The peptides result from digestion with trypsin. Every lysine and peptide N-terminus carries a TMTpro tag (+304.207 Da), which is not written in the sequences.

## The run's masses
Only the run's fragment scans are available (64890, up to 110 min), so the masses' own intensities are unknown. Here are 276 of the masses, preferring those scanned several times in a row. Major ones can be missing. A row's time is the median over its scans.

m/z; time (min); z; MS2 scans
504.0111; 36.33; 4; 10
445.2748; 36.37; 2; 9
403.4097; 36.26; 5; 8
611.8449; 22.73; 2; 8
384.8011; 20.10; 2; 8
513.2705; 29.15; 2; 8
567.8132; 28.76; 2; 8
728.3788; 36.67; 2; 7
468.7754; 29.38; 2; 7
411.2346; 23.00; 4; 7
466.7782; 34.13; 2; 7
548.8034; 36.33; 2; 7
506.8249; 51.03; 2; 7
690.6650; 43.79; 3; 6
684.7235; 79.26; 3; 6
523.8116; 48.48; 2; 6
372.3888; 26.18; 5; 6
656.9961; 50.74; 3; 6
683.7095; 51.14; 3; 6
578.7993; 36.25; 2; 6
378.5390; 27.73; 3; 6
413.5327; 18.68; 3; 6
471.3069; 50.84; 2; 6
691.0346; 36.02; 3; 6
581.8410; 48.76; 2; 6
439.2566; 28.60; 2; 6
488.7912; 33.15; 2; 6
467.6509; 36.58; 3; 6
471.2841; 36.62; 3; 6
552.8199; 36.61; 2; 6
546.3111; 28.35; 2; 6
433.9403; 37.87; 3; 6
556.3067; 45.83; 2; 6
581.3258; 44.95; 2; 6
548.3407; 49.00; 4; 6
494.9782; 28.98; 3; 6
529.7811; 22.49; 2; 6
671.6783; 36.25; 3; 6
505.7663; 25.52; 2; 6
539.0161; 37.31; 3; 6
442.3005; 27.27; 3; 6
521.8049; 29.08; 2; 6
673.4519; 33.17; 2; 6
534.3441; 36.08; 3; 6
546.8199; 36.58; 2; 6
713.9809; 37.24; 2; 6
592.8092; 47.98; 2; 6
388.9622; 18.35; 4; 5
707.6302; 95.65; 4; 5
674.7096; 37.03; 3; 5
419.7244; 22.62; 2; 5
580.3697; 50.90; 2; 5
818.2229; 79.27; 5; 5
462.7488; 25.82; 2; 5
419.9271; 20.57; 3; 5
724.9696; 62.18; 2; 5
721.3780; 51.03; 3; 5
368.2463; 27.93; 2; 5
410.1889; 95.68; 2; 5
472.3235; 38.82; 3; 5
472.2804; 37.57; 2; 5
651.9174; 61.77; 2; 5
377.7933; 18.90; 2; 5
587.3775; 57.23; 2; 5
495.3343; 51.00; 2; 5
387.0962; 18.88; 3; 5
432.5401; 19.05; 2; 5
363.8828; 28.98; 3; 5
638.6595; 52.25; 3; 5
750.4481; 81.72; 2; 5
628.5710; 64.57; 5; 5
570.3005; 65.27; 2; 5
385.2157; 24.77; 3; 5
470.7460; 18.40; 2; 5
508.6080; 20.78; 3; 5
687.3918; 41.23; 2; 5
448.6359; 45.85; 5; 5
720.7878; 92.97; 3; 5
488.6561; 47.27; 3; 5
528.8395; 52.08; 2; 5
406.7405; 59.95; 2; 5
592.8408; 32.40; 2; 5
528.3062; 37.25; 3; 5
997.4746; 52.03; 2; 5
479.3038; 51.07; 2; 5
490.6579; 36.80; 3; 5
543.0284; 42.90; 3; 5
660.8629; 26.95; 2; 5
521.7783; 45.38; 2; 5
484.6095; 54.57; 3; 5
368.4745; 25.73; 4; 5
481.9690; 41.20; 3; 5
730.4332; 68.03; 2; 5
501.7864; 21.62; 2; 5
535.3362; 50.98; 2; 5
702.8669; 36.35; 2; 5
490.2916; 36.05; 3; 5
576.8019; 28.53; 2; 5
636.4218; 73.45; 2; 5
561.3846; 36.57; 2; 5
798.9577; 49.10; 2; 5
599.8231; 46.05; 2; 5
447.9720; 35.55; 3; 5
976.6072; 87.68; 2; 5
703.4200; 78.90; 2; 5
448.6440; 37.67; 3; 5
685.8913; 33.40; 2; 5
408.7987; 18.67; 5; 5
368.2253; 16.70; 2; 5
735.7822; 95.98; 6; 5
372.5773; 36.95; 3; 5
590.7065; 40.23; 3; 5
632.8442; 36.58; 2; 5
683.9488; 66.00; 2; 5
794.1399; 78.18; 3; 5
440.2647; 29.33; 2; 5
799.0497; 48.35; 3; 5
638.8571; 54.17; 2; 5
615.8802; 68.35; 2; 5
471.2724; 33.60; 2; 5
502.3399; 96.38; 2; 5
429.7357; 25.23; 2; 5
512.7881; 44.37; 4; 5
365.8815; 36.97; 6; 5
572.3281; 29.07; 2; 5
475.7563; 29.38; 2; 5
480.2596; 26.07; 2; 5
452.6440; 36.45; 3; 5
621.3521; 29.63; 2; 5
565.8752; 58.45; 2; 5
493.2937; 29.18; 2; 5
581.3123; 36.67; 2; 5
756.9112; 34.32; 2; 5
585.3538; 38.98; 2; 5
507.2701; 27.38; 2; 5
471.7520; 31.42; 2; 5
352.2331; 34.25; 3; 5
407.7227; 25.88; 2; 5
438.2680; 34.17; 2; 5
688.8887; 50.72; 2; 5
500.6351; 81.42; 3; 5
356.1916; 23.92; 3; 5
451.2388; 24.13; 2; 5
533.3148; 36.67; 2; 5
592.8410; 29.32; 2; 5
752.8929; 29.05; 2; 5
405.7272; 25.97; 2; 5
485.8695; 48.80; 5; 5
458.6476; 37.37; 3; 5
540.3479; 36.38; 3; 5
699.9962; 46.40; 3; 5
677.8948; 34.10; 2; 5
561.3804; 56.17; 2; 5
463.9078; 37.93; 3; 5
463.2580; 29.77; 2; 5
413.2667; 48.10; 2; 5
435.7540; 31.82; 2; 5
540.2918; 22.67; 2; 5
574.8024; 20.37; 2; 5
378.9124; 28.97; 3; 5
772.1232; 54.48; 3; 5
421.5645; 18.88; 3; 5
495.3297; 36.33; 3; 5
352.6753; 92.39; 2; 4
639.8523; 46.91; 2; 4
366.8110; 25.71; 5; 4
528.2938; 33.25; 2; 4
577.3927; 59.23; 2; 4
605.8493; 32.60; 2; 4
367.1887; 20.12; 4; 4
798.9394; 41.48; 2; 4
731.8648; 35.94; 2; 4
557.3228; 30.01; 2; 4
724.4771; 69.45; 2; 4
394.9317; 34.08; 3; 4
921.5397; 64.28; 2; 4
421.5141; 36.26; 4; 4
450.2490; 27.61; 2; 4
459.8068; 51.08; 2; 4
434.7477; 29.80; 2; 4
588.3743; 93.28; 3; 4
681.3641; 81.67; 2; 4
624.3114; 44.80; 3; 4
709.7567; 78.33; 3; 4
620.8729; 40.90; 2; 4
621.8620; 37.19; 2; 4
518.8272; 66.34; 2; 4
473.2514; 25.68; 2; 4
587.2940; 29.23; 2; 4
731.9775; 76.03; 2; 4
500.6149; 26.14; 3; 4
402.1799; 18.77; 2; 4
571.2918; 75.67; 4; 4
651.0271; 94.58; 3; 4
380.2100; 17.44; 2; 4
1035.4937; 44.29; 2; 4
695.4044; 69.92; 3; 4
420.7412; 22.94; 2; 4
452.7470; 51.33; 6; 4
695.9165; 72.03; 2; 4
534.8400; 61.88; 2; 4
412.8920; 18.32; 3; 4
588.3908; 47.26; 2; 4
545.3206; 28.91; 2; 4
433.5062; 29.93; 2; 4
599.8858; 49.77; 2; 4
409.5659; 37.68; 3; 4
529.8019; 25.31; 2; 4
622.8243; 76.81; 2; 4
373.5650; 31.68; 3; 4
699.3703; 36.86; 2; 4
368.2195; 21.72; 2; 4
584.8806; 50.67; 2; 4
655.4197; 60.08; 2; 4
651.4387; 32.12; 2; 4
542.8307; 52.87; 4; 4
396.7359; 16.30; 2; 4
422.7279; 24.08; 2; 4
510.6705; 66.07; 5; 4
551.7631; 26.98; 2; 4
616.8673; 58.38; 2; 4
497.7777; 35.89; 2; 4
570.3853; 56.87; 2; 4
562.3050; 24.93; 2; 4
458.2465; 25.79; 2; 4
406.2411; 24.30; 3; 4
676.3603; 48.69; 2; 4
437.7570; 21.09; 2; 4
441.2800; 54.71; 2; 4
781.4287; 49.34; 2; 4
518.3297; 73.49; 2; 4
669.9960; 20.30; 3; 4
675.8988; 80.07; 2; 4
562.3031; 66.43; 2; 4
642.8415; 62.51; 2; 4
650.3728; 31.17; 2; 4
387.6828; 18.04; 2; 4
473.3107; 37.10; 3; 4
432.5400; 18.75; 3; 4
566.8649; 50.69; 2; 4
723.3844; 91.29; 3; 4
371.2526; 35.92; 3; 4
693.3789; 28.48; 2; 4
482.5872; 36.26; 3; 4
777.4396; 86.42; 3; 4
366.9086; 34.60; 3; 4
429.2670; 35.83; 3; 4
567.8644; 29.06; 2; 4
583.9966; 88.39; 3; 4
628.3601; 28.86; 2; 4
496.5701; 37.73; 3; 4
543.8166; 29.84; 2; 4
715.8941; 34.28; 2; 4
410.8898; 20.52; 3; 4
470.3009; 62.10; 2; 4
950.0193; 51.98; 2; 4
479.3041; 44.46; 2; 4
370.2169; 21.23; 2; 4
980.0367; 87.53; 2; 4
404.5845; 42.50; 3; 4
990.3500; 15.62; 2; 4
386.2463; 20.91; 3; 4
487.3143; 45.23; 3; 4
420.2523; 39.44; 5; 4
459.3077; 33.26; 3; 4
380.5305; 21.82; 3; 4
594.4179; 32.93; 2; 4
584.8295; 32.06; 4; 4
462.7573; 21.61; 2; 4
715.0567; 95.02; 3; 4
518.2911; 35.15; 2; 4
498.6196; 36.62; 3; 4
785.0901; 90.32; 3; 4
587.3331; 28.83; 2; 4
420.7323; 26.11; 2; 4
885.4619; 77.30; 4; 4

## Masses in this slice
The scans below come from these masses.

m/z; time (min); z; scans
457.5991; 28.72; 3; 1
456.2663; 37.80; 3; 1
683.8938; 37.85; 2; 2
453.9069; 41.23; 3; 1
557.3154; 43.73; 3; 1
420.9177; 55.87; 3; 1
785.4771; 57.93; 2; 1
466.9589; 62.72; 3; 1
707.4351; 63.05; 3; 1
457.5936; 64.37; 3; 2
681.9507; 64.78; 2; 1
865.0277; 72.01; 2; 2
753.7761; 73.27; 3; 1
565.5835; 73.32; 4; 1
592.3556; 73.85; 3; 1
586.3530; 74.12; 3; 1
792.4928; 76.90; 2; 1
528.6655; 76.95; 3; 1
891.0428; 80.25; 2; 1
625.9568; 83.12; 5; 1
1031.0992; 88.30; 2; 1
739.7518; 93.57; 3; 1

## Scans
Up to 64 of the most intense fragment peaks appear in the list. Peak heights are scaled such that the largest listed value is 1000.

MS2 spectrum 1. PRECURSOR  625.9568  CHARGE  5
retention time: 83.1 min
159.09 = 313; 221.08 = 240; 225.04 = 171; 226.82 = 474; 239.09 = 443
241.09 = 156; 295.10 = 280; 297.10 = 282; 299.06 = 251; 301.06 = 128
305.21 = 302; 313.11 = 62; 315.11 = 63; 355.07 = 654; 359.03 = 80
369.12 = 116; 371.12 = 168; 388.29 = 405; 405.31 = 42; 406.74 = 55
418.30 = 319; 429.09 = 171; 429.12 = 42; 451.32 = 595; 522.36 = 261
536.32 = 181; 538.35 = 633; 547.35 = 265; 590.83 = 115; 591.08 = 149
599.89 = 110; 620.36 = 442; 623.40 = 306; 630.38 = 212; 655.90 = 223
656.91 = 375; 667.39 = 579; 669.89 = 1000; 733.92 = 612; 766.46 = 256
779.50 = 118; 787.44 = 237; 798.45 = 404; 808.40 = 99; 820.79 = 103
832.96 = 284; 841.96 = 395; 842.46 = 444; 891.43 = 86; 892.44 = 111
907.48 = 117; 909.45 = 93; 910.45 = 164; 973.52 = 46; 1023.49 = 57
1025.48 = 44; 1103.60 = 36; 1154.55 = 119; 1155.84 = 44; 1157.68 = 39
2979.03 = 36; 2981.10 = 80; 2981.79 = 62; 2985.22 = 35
Assignments:
y1+: 451.32
y2+: 538.35
y3+: 667.39
y4+: 766.46
y5++: 599.89
y6++: 656.91
b1+: 418.30
b3+: 630.38
b6++: 536.32
b8++: 620.36
b9++: 669.89
b10++: 733.92
b11++: 798.45
b12++: 841.96
b13++: 907.48
b15+++: 787.44
b12-H2O++: 832.96
internal NK: 547.35
immonium W: 159.09
intact tag: 305.21
b12++ 13C: 842.46
Best match: LPDWVRPAVQESMNKVESK
ID confidence: secure

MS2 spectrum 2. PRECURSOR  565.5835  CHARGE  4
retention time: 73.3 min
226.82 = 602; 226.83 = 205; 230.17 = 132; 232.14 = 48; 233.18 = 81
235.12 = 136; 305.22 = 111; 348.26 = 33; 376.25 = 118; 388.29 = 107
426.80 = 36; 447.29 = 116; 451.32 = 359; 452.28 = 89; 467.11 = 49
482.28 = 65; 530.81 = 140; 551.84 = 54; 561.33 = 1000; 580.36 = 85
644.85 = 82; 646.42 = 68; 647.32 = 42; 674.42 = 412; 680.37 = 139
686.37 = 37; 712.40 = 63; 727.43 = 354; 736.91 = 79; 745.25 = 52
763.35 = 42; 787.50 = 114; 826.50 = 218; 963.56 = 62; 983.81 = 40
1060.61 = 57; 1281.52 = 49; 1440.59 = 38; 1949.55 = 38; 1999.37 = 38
Assignments:
y1+: 451.32
y2+: 580.36
y3+: 727.43
y4+: 826.50
y5+: 963.56
y5++: 482.28
y6+: 1060.61
y6++: 530.81
y8++: 644.85
y9++: 680.37
y10++: 736.91
b1+: 376.25
b2+: 447.29
b3+: 561.33
b4+: 674.42
b5+: 787.50
a1+: 348.26
a4+: 646.42
internal PH: 235.12
intact tag: 305.22
Best match: AANILIANNPHVFEK
ID confidence: secure

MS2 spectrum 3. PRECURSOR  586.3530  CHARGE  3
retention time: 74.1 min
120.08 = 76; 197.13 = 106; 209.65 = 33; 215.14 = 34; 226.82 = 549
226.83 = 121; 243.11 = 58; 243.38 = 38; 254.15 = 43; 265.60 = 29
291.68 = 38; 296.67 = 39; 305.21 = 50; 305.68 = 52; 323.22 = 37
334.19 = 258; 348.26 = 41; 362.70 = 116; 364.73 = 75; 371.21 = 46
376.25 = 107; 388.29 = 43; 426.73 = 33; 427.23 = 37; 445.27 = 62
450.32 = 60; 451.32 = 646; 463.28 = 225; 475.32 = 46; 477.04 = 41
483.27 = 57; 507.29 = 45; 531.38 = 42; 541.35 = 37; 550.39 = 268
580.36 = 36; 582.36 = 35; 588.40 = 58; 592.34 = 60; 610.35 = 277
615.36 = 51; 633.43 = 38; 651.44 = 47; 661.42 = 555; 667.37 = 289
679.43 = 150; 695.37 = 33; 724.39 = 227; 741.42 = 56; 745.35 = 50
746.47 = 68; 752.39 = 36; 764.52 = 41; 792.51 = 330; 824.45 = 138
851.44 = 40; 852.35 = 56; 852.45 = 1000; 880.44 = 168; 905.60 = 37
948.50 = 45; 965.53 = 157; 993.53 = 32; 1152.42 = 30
Assignments:
y1+: 451.32
y2+: 550.39
y3+: 679.43
y4+: 792.51
y5+: 905.60
b1+: 376.25
b2+: 463.28
b3+: 610.35
b4+: 667.37
b5+: 724.39
b6+: 852.45
b7+: 965.53
y3-H2O+: 661.42
b2-H2O+: 445.27
b3-H2O+: 592.34
b7-NH3+: 948.50
a1+: 348.26
a6+: 824.45
internal GGQ: 243.11
immonium F: 120.08
intact tag: 305.21
Best match: ASFGGQIIT(fo)VK
ID confidence: probable

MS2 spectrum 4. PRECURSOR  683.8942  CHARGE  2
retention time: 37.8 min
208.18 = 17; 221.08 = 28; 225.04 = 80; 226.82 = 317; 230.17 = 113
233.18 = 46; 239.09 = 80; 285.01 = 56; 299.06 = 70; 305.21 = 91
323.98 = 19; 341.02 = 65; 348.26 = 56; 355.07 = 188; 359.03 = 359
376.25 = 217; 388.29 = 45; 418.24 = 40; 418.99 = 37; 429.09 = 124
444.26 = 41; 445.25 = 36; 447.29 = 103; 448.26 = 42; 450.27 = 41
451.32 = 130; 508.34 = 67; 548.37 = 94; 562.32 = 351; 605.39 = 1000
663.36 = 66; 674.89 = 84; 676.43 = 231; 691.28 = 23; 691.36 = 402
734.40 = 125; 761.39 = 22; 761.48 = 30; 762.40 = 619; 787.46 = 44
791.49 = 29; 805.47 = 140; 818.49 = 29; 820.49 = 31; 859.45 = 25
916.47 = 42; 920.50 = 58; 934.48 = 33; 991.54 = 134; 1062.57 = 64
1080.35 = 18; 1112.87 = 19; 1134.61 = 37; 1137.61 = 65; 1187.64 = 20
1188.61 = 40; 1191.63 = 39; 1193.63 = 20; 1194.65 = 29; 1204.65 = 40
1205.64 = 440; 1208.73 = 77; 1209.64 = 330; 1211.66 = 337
Assignments:
y1+: 451.32
y2+: 508.34
y3+: 605.39
y4+: 676.43
y5+: 805.47
y6+: 920.50
y7+: 991.54
b1+: 376.25
b2+: 447.29
b3+: 562.32
b4+: 691.36
b5+: 762.40
b6+: 859.45
b7+: 916.47
y5-H2O+: 787.46
a1+: 348.26
a4+: 663.36
a5+: 734.40
precursor-H2O++: 674.89
intact tag: 305.21
Best match: AADEAPGK
ID confidence: secure

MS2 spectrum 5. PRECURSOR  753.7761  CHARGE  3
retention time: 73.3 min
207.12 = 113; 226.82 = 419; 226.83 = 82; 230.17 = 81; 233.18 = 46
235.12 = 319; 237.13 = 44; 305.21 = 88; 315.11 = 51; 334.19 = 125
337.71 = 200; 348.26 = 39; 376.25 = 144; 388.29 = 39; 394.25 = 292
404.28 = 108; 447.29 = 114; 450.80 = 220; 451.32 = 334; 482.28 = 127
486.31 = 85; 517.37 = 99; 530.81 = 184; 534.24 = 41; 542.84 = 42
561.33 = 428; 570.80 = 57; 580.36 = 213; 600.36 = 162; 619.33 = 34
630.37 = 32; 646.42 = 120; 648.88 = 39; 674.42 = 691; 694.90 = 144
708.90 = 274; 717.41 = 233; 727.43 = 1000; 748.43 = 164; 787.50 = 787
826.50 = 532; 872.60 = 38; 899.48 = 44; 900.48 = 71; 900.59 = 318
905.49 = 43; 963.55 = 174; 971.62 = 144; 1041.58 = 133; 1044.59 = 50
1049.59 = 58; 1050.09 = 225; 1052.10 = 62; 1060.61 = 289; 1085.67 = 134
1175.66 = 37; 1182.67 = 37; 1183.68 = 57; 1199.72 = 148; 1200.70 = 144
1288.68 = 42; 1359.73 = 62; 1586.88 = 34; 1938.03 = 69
Same neutral mass as scan 2, in a different charge state and at about the same time. Shared peaks include scan 2's y1+, y2+, y3+, y4+, y5+, y5++, y6+ and y6++.
Assignments:
y1+: 451.32
y2+: 580.36
y3+: 727.43
y4+: 826.50
y5+: 963.55
y5++: 482.28
y6+: 1060.61
y6++: 530.81
y9+: 1359.73
b1+: 376.25
b2+: 447.29
b3+: 561.33
b4+: 674.42
b5+: 787.50
b6+: 900.59
b7+: 971.62
b8+: 1085.67
b9+: 1199.72
b11++: 717.41
b9-NH3+: 1182.67
b11-NH3++: 708.90
a1+: 348.26
a4+: 646.42
internal PH-CO: 207.12
internal PH: 235.12
internal HV: 237.13
internal PHV: 334.19
intact tag: 305.21
Best match: AANILIANNPHVFEK
ID confidence: secure

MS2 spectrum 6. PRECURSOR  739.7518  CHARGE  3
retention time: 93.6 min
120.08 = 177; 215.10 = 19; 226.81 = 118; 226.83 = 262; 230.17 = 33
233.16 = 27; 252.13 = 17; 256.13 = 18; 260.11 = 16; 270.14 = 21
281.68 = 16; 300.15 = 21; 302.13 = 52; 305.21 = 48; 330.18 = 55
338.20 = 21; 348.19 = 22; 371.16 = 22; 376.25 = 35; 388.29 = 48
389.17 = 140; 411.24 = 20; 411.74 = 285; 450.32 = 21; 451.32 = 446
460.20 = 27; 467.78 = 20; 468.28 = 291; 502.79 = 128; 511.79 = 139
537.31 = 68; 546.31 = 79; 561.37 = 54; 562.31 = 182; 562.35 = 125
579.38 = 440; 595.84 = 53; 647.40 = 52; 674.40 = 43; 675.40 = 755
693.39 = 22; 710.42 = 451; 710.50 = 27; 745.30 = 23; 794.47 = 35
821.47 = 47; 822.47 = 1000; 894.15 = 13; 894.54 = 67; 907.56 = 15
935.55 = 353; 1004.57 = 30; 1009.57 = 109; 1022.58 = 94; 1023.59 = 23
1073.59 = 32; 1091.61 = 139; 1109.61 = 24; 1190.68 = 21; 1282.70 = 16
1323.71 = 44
Assignments:
y1+: 451.32
y2+: 579.38
y3+: 710.42
y5+: 894.54
y6+: 1009.57
y9+: 1282.70
b1+: 376.25
b4+: 675.40
b5+: 822.47
b6+: 935.55
b7+: 1022.58
b8+: 1109.61
b10+: 1323.71
y2-H2O+: 561.37
y2-NH3+: 562.35
y2-NH3++: 281.68
y3-NH3+: 693.39
y7-NH3++: 546.31
b7-H2O+: 1004.57
b8-H2O+: 1091.61
b9-H2O+: 1190.68
a4+: 647.40
a5+: 794.47
a6+: 907.56
internal VD: 215.10
internal MQ: 260.11
internal GEI: 300.15
internal SVD: 302.13
internal FIS-H2O: 330.18
internal FIS: 348.19
internal SSVD: 389.17
immonium F: 120.08
intact tag: 305.21
Best match: AGEIFISSVDALMQK
ID confidence: secure

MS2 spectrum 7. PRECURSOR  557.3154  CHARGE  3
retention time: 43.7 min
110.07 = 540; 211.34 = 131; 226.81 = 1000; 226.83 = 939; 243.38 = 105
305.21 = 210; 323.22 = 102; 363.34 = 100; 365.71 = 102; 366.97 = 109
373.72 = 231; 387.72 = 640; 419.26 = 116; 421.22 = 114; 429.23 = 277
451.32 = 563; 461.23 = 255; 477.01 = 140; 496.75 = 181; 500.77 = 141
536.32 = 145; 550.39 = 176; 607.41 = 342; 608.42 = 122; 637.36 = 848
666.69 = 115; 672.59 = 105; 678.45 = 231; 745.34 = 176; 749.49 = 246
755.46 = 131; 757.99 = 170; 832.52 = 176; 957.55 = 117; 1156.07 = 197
Assignments:
y1+: 451.32
y2+: 550.39
y3+: 607.41
y4+: 678.45
y5+: 749.49
b3+: 637.36
b4++: 387.72
b5++: 461.23
b6++: 496.75
y6-CH4SO+: 832.52
immonium H: 110.07
intact tag: 305.21
Best match: AFNHM(ox)AAGVK
ID confidence: secure

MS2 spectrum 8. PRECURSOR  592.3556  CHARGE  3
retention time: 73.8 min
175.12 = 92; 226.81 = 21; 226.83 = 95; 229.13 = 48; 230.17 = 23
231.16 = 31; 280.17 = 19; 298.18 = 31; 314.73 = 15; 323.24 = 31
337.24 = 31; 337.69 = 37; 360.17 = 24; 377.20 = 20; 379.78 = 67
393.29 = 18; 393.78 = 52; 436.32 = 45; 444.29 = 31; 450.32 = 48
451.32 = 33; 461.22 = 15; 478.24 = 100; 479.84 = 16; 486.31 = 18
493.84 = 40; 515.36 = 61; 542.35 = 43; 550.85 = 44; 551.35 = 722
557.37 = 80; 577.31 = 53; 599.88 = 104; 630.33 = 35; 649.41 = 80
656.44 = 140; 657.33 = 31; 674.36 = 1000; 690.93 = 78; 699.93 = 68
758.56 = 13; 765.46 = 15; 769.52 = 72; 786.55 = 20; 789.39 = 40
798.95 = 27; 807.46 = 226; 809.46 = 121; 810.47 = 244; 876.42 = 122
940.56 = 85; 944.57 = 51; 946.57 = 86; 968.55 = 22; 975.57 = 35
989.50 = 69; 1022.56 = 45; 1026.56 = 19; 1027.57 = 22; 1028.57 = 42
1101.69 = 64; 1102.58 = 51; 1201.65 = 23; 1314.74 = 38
Assignments:
y1+: 175.12
y3+: 377.20
y4+: 478.24
y5+: 577.31
y6+: 674.36
y6++: 337.69
y7+: 789.39
y8+: 876.42
y9+: 989.50
y10+: 1102.58
y11+: 1201.65
y12+: 1314.74
b1++: 231.16
b3++: 337.24
b4+: 786.55
b4++: 393.78
b5++: 450.32
b6++: 493.84
b7+: 1101.69
b7++: 551.35
b8++: 599.88
b9++: 649.41
b10++: 699.93
b11++: 765.46
y2-NH3+: 229.13
y3-NH3+: 360.17
y4-NH3+: 461.22
y6-NH3+: 657.33
b2-NH3+: 557.37
b3-NH3+: 656.44
b4-NH3+: 769.52
b7-H2O++: 542.35
b10-H2O++: 690.93
a4+: 758.56
internal PVT-H2O: 280.17
internal PVT: 298.18
Best match: RLVLLSDPVTMAR
ID confidence: secure

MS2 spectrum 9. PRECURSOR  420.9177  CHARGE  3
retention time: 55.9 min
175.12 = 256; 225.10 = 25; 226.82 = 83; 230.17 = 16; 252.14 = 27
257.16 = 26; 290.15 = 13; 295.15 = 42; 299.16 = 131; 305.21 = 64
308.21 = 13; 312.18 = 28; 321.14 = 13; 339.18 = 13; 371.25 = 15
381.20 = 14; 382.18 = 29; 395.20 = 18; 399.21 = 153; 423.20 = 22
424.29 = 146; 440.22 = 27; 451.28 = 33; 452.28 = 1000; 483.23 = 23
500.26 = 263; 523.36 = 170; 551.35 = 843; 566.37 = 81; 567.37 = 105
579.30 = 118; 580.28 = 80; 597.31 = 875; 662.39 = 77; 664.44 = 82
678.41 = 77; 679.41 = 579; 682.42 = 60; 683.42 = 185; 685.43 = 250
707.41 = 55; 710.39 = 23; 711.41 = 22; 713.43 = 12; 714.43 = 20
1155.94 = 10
Assignments:
y1+: 175.12
y2+: 312.18
y3+: 399.21
y4+: 500.26
y5+: 597.31
y5++: 299.16
y6+: 710.39
b1+: 452.28
b2+: 551.35
b3+: 664.44
y2-NH3+: 295.15
y3-H2O+: 381.20
y3-NH3+: 382.18
y4-NH3+: 483.23
y5-H2O+: 579.30
y5-NH3+: 580.28
y5-H2O++: 290.15
a1+: 424.29
a2+: 523.36
internal SH: 225.10
internal PTSH: 423.20
intact tag: 305.21
Best match: FVIPTSHR
ID confidence: secure

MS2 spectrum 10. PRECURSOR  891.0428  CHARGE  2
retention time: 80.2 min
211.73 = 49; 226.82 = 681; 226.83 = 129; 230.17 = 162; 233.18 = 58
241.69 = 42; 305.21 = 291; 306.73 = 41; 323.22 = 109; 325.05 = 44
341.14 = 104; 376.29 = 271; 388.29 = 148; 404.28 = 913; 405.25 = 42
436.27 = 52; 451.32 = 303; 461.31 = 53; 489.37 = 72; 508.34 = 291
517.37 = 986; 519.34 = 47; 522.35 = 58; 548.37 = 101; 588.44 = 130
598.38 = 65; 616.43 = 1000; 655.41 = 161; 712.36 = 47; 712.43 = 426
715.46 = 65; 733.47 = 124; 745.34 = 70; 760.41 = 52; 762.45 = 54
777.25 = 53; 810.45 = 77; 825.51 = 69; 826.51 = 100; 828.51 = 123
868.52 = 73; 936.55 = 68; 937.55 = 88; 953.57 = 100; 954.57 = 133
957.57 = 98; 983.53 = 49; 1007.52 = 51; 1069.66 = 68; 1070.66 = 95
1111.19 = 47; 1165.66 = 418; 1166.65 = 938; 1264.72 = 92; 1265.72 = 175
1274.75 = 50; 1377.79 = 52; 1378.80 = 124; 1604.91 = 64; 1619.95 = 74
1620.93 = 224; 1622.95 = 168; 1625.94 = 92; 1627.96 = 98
Assignments:
y1+: 451.32
y2+: 508.34
y3+: 655.41
y4+: 712.43
y5+: 825.51
y6+: 953.57
y8+: 1165.66
y9+: 1264.72
y10+: 1377.79
b1+: 404.28
b2+: 517.37
b3+: 616.43
b5+: 828.51
b7+: 1069.66
y6-NH3+: 936.55
a1+: 376.29
a2+: 489.37
a3+: 588.44
internal PDQ: 341.14
intact tag: 305.21
Best match: VIVPDQIGFGK
ID confidence: secure

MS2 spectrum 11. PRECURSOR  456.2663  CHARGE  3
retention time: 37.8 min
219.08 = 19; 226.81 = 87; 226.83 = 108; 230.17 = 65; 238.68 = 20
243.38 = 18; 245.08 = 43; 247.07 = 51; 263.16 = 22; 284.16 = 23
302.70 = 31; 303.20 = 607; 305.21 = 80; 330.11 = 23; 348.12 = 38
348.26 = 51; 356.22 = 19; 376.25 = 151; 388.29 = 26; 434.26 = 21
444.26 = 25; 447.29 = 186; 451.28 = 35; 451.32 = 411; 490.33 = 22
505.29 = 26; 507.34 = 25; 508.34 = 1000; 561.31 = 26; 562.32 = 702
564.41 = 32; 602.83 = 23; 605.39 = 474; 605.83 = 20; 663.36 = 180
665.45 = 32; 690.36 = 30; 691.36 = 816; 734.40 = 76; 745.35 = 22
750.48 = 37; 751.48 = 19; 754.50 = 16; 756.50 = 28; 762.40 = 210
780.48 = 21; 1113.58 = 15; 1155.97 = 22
Same neutral mass as scan 4, at another charge and at about the same time. The peaks in common include that scan's b1+, b2+, b3+, b4+, b5+, y1+, y2+ and y3+.
Assignments:
y1+: 451.32
y2+: 508.34
y3+: 605.39
y3++: 303.20
b1+: 376.25
b2+: 447.29
b3+: 562.32
b4+: 691.36
b5+: 762.40
y2-H2O+: 490.33
a1+: 348.26
a4+: 663.36
a5+: 734.40
internal DE: 245.08
intact tag: 305.21
Best match: AADEAPGK
ID confidence: secure

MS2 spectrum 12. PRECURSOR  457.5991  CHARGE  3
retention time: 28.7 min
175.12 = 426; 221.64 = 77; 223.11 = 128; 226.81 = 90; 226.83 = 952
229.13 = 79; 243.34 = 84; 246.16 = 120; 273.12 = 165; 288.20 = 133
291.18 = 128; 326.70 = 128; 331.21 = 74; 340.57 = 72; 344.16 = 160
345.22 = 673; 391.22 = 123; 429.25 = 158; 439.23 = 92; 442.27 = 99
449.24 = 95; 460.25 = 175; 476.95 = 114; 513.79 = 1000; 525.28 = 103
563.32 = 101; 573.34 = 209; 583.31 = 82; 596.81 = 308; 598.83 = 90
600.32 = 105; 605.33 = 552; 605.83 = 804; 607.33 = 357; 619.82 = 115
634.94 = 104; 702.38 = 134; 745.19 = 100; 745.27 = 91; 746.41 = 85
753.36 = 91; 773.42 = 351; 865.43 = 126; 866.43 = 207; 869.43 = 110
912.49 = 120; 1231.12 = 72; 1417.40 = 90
Assignments:
y1+: 175.12
y2+: 246.16
y3+: 345.22
y4+: 460.25
y5+: 573.34
y6+: 702.38
y7+: 773.42
b1+: 442.27
b1++: 221.64
b6++: 513.79
b7++: 563.32
b8++: 598.83
y2-NH3+: 229.13
y8-NH3+: 912.49
b2-NH3++: 291.18
b3-NH3++: 326.70
b4-NH3++: 391.22
Best match: HRAEIDVAR
ID confidence: secure

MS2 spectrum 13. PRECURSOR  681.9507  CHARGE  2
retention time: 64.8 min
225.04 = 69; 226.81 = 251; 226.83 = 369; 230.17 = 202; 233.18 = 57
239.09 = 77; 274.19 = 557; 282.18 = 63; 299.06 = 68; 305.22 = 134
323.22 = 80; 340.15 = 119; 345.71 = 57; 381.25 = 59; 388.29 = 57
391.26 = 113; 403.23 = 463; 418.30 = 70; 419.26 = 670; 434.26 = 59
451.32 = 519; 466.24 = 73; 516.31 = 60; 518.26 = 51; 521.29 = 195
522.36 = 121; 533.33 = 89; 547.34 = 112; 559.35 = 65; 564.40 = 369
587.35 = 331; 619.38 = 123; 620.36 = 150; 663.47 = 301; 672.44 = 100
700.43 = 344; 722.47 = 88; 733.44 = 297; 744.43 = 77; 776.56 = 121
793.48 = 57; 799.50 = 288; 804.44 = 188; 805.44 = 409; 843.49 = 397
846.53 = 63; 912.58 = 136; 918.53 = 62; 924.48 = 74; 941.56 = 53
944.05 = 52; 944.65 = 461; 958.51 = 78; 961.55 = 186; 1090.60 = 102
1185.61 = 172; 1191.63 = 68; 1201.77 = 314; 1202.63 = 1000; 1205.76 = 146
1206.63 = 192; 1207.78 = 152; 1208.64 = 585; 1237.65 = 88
Assignments:
y1+: 451.32
y2+: 564.40
y3+: 663.47
y4+: 776.56
y6+: 944.65
b1+: 419.26
b2+: 516.31
b3+: 587.35
b4+: 700.43
b5+: 799.50
b6+: 912.58
a1+: 391.26
a3+: 559.35
a4+: 672.44
internal PAI: 282.18
internal PAIV: 381.25
intact tag: 305.22
Best match: NPAIVLK
ID confidence: secure
Probable second peptide in the scan: TDVLIDEVR (2+), giving y2+ 274.19, y3+ 403.23, y4+ 518.26, b2+ 521.29, b3+ 620.36, b4+ 733.44, y6+ 744.43, y7+ 843.49, b5+ 846.53, y8+ 958.51, b6+ 961.55, b7+ 1090.60

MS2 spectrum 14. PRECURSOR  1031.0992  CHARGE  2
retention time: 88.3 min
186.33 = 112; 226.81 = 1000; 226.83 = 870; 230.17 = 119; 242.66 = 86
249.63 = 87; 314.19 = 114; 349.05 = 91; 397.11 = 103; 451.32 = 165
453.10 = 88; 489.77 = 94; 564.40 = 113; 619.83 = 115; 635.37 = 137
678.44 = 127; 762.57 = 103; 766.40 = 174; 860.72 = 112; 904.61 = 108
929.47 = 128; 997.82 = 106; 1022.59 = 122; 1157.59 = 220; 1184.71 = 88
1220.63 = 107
Assignments:
y1+: 451.32
y2+: 564.40
y3+: 678.44
y5+: 904.61
b4+: 635.37
b5+: 766.40
b6+: 929.47
b8+: 1157.59
precursor-NH3++: 1022.59
Best match: GTTAMYLDLINIK
ID confidence: secure

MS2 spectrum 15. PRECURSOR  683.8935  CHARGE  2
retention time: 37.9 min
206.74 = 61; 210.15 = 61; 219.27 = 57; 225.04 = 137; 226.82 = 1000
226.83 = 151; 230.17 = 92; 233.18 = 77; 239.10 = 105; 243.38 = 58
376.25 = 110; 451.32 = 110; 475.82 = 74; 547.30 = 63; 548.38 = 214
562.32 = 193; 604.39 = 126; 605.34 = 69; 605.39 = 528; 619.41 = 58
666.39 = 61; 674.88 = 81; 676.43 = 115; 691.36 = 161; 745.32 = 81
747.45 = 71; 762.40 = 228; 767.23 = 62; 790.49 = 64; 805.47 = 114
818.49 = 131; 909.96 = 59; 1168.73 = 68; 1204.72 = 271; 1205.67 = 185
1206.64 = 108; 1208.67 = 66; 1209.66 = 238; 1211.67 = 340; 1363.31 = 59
The same precursor as scan 4 and at about the same time. Shared peaks include that scan's b1+, b3+, b4+, b5+, y1+, y3+, y4+ and y5+.
Assignments:
y1+: 451.32
y3+: 605.39
y4+: 676.43
y5+: 805.47
b1+: 376.25
b3+: 562.32
b4+: 691.36
b5+: 762.40
precursor-H2O++: 674.88
Best match: AADEAPGK
ID confidence: secure

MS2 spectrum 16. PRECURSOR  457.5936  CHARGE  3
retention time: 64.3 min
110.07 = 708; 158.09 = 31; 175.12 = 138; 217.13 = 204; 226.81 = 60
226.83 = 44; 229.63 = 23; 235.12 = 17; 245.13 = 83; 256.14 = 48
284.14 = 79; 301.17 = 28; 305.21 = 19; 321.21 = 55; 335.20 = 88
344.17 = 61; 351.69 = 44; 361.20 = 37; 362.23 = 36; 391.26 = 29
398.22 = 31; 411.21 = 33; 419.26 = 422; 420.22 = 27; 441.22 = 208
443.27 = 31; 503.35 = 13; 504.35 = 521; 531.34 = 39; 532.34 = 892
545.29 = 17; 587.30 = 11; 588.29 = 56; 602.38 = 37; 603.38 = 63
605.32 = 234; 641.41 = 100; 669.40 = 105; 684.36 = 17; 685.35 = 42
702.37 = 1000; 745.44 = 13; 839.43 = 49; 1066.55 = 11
Assignments:
y1+: 175.12
y2+: 361.20
y3++: 229.63
y4+: 605.32
y5+: 702.37
y5++: 351.69
y6+: 839.43
y6++: 420.22
b1+: 362.23
b2+: 419.26
b3+: 532.34
b4+: 669.40
b4++: 335.20
y1-NH3+: 158.09
y2-NH3+: 344.17
y3-NH3+: 441.22
y4-H2O+: 587.30
y4-NH3+: 588.29
y5-NH3+: 685.35
a2+: 391.26
a3+: 504.35
a4+: 641.41
internal PF-CO: 217.13
internal HP: 235.12
internal PF: 245.13
internal PW-CO: 256.14
internal PW: 284.14
immonium H: 110.07
intact tag: 305.21
Best match: GGLHPFPWR
ID confidence: secure

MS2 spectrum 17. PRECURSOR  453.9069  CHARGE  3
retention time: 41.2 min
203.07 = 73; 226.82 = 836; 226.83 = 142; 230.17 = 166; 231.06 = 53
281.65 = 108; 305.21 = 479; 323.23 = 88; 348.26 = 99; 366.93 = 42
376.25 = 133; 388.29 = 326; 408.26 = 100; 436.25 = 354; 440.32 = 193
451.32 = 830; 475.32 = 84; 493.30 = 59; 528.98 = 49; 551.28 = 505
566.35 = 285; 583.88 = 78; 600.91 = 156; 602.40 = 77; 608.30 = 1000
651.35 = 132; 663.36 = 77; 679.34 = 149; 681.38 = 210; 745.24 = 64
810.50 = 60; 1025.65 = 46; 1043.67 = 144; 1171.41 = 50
Assignments:
y1+: 451.32
y2+: 566.35
y3+: 681.38
b1+: 436.25
b2+: 551.28
b3+: 608.30
b4+: 679.34
y3-H2O+: 663.36
a1+: 408.26
a4+: 651.35
internal DD-CO: 203.07
internal DD: 231.06
intact tag: 305.21
Best match: MDGADDK
ID confidence: secure

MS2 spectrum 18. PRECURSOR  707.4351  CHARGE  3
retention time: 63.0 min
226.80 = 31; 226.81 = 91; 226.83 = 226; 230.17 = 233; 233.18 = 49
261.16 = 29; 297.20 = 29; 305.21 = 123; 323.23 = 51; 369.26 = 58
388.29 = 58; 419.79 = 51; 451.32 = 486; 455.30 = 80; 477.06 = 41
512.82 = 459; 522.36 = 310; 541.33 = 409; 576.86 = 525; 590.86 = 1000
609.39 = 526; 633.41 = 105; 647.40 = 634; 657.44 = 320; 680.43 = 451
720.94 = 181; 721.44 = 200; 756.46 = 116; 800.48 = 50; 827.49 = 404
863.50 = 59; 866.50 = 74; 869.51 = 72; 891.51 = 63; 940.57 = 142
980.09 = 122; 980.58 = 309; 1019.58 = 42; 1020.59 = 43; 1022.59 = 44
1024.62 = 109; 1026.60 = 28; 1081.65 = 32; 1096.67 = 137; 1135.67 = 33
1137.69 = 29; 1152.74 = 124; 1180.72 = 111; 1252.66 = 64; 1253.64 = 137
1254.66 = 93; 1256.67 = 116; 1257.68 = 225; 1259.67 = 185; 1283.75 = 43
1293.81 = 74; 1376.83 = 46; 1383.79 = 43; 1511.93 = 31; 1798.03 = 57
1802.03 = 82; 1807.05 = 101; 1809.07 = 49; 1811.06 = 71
Assignments:
y1+: 451.32
y2+: 522.36
y3+: 609.39
y4+: 680.43
y5+: 827.49
y6+: 940.57
y8+: 1096.67
y11+: 1383.79
b1++: 369.26
b2++: 419.79
b3++: 455.30
b4+: 1024.62
b4++: 512.82
b5+: 1081.65
b5++: 541.33
b6+: 1180.72
b6++: 590.86
b7+: 1293.81
b7++: 647.40
b8++: 720.94
b9++: 756.46
internal IF: 261.16
intact tag: 305.21
b8++ 13C: 721.44
Best match: KTADGVIFASAK
ID confidence: secure

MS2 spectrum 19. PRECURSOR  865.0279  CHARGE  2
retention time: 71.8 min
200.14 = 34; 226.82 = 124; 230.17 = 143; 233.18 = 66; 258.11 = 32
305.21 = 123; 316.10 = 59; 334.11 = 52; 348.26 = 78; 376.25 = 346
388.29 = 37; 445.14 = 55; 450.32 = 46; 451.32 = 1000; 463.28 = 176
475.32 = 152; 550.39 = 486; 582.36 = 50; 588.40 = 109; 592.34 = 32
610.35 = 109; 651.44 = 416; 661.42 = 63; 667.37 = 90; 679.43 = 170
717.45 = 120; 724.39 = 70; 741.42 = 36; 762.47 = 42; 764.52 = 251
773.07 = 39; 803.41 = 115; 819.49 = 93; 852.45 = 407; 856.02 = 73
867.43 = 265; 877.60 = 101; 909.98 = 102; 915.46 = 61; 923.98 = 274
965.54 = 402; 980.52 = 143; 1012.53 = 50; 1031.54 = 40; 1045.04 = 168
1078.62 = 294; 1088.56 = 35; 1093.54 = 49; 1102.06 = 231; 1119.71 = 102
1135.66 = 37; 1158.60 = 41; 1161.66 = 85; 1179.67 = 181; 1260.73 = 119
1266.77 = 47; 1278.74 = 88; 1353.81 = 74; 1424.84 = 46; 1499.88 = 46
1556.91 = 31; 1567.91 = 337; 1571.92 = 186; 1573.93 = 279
Relative to scan 3, this peptide measures about 28.00 Da lighter. The peaks in common include that scan's b2+, b3+, b4+, b5+, b6+, b7+, y1+ and y2+. Shifted by that mass: scan 3's y3+ to 651.44, y4+ to 764.52, y5+ to 877.60.
Assignments:
y1+: 451.32
y2+: 550.39
y3+: 651.44
y4+: 764.52
y5+: 877.60
y8+: 1119.71
y9+: 1266.77
y10+: 1353.81
b1+: 376.25
b2+: 463.28
b3+: 610.35
b4+: 667.37
b5+: 724.39
b6+: 852.45
b7+: 965.54
b8+: 1078.62
b9+: 1179.67
b10+: 1278.74
b3-H2O+: 592.34
b9-H2O+: 1161.66
b10-H2O+: 1260.73
a1+: 348.26
a3+: 582.36
precursor-H2O++: 856.02
intact tag: 305.21
Best match: ASFGGQIITVK
ID confidence: secure
Probable second peptide in the scan: AVIESENSAERDQLLENLQEGM(ox)EVK (4+), giving b2+ 475.32, b3+ 588.40, y3+ 679.43, b4+ 717.45, y6+ 1012.53

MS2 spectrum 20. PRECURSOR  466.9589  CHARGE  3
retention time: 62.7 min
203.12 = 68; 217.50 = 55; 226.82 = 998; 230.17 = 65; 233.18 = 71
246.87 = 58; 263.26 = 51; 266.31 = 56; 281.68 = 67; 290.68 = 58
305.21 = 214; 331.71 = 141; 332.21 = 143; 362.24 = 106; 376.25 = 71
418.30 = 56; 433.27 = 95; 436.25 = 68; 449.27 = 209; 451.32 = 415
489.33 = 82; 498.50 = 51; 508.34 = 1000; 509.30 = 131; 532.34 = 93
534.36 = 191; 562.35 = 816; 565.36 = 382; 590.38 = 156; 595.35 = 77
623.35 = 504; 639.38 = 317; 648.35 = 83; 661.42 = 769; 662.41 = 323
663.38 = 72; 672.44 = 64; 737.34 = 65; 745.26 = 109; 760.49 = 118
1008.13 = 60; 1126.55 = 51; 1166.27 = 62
Assignments:
y1+: 451.32
y2+: 508.34
y3+: 639.38
b2+: 449.27
b3+: 562.35
b4+: 661.42
b5+: 760.49
a3+: 534.36
intact tag: 305.21
Best match: SGIVVMGK
ID confidence: secure

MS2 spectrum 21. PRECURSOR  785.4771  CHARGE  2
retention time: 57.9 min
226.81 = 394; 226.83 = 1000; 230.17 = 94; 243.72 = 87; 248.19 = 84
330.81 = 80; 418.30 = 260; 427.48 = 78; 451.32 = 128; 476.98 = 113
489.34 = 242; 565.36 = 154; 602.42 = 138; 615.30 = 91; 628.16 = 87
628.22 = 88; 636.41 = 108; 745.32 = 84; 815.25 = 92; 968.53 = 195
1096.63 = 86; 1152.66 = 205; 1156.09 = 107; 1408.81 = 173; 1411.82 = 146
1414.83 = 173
Assignments:
y1+: 451.32
y3+: 565.36
y4+: 636.41
y8+: 968.53
y10+: 1152.66
b1+: 418.30
b2+: 489.34
b3+: 602.42
Best match: LALASSSAGGK
ID confidence: secure

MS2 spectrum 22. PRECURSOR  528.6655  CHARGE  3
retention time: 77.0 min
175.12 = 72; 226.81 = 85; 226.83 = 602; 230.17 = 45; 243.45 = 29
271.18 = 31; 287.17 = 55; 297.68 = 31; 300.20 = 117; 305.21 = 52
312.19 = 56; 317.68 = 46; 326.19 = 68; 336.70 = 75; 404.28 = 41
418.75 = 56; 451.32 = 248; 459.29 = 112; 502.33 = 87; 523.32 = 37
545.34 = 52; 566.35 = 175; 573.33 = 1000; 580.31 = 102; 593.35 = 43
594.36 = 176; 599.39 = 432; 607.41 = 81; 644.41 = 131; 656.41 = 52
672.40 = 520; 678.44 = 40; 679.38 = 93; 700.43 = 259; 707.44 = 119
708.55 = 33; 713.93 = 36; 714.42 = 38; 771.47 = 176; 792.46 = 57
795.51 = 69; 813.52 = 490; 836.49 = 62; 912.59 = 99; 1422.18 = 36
Assignments:
y1+: 175.12
y4+: 502.33
y5+: 599.39
y5++: 300.20
y6+: 700.43
y7+: 813.52
y8+: 912.59
b2+: 459.29
b3+: 573.33
b4+: 672.40
b5+: 771.47
y2-NH3+: 271.18
y7-H2O+: 795.51
a3+: 545.34
a4+: 644.41
internal LTP: 312.19
intact tag: 305.21
Best match: PGNVVLTPTILR
ID confidence: secure

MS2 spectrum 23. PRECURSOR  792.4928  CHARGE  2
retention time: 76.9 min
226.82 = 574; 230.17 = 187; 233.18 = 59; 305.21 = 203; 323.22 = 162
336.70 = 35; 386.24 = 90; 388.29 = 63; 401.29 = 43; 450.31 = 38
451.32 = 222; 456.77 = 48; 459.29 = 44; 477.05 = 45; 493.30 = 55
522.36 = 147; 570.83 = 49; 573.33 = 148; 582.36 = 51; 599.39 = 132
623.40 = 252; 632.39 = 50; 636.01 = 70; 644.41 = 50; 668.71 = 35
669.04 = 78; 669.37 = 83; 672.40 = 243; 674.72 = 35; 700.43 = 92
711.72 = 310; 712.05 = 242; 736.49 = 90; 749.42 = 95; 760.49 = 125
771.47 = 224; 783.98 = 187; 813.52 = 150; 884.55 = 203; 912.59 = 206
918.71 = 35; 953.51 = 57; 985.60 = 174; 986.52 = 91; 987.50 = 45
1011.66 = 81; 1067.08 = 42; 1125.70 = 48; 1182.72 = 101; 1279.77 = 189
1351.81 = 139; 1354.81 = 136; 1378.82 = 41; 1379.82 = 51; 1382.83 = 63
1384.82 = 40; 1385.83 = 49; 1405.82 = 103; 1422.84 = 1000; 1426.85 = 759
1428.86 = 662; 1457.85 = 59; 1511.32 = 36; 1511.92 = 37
The same neutral mass as scan 22, in a different charge state and at about the same time. Shared peaks include that scan's b2+, b3+, b4+, b5+, y5+, y6+, y7+ and y8+.
Assignments:
y3+: 401.29
y5+: 599.39
y6+: 700.43
y7+: 813.52
y8+: 912.59
y9+: 1011.66
y10+: 1125.70
y11+: 1182.72
b2+: 459.29
b3+: 573.33
b4+: 672.40
b5+: 771.47
b6+: 884.55
b7+: 985.60
y5-NH3+: 582.36
a4+: 644.41
precursor-NH3++: 783.98
intact tag: 305.21
Best match: PGNVVLTPTILR
ID confidence: secure

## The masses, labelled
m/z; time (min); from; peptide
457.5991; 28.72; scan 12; HRAEIDVAR
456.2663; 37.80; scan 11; AADEAPGK
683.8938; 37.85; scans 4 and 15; AADEAPGK
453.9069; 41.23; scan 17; MDGADDK
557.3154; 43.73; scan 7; AFNHM(ox)AAGVK
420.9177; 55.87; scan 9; FVIPTSHR
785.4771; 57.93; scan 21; LALASSSAGGK
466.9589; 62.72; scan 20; SGIVVMGK
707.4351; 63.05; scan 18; KTADGVIFASAK
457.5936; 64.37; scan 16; GGLHPFPWR
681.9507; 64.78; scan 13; NPAIVLK
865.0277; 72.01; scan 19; ASFGGQIITVK
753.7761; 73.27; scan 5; AANILIANNPHVFEK
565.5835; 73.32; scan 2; AANILIANNPHVFEK
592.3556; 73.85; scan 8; RLVLLSDPVTMAR
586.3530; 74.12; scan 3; ASFGGQIIT(fo)VK
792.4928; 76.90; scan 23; PGNVVLTPTILR
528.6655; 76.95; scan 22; PGNVVLTPTILR
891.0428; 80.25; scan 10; VIVPDQIGFGK
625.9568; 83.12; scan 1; LPDWVRPAVQESMNKVESK
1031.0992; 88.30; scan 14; GTTAMYLDLINIK
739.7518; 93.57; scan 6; AGEIFISSVDALMQK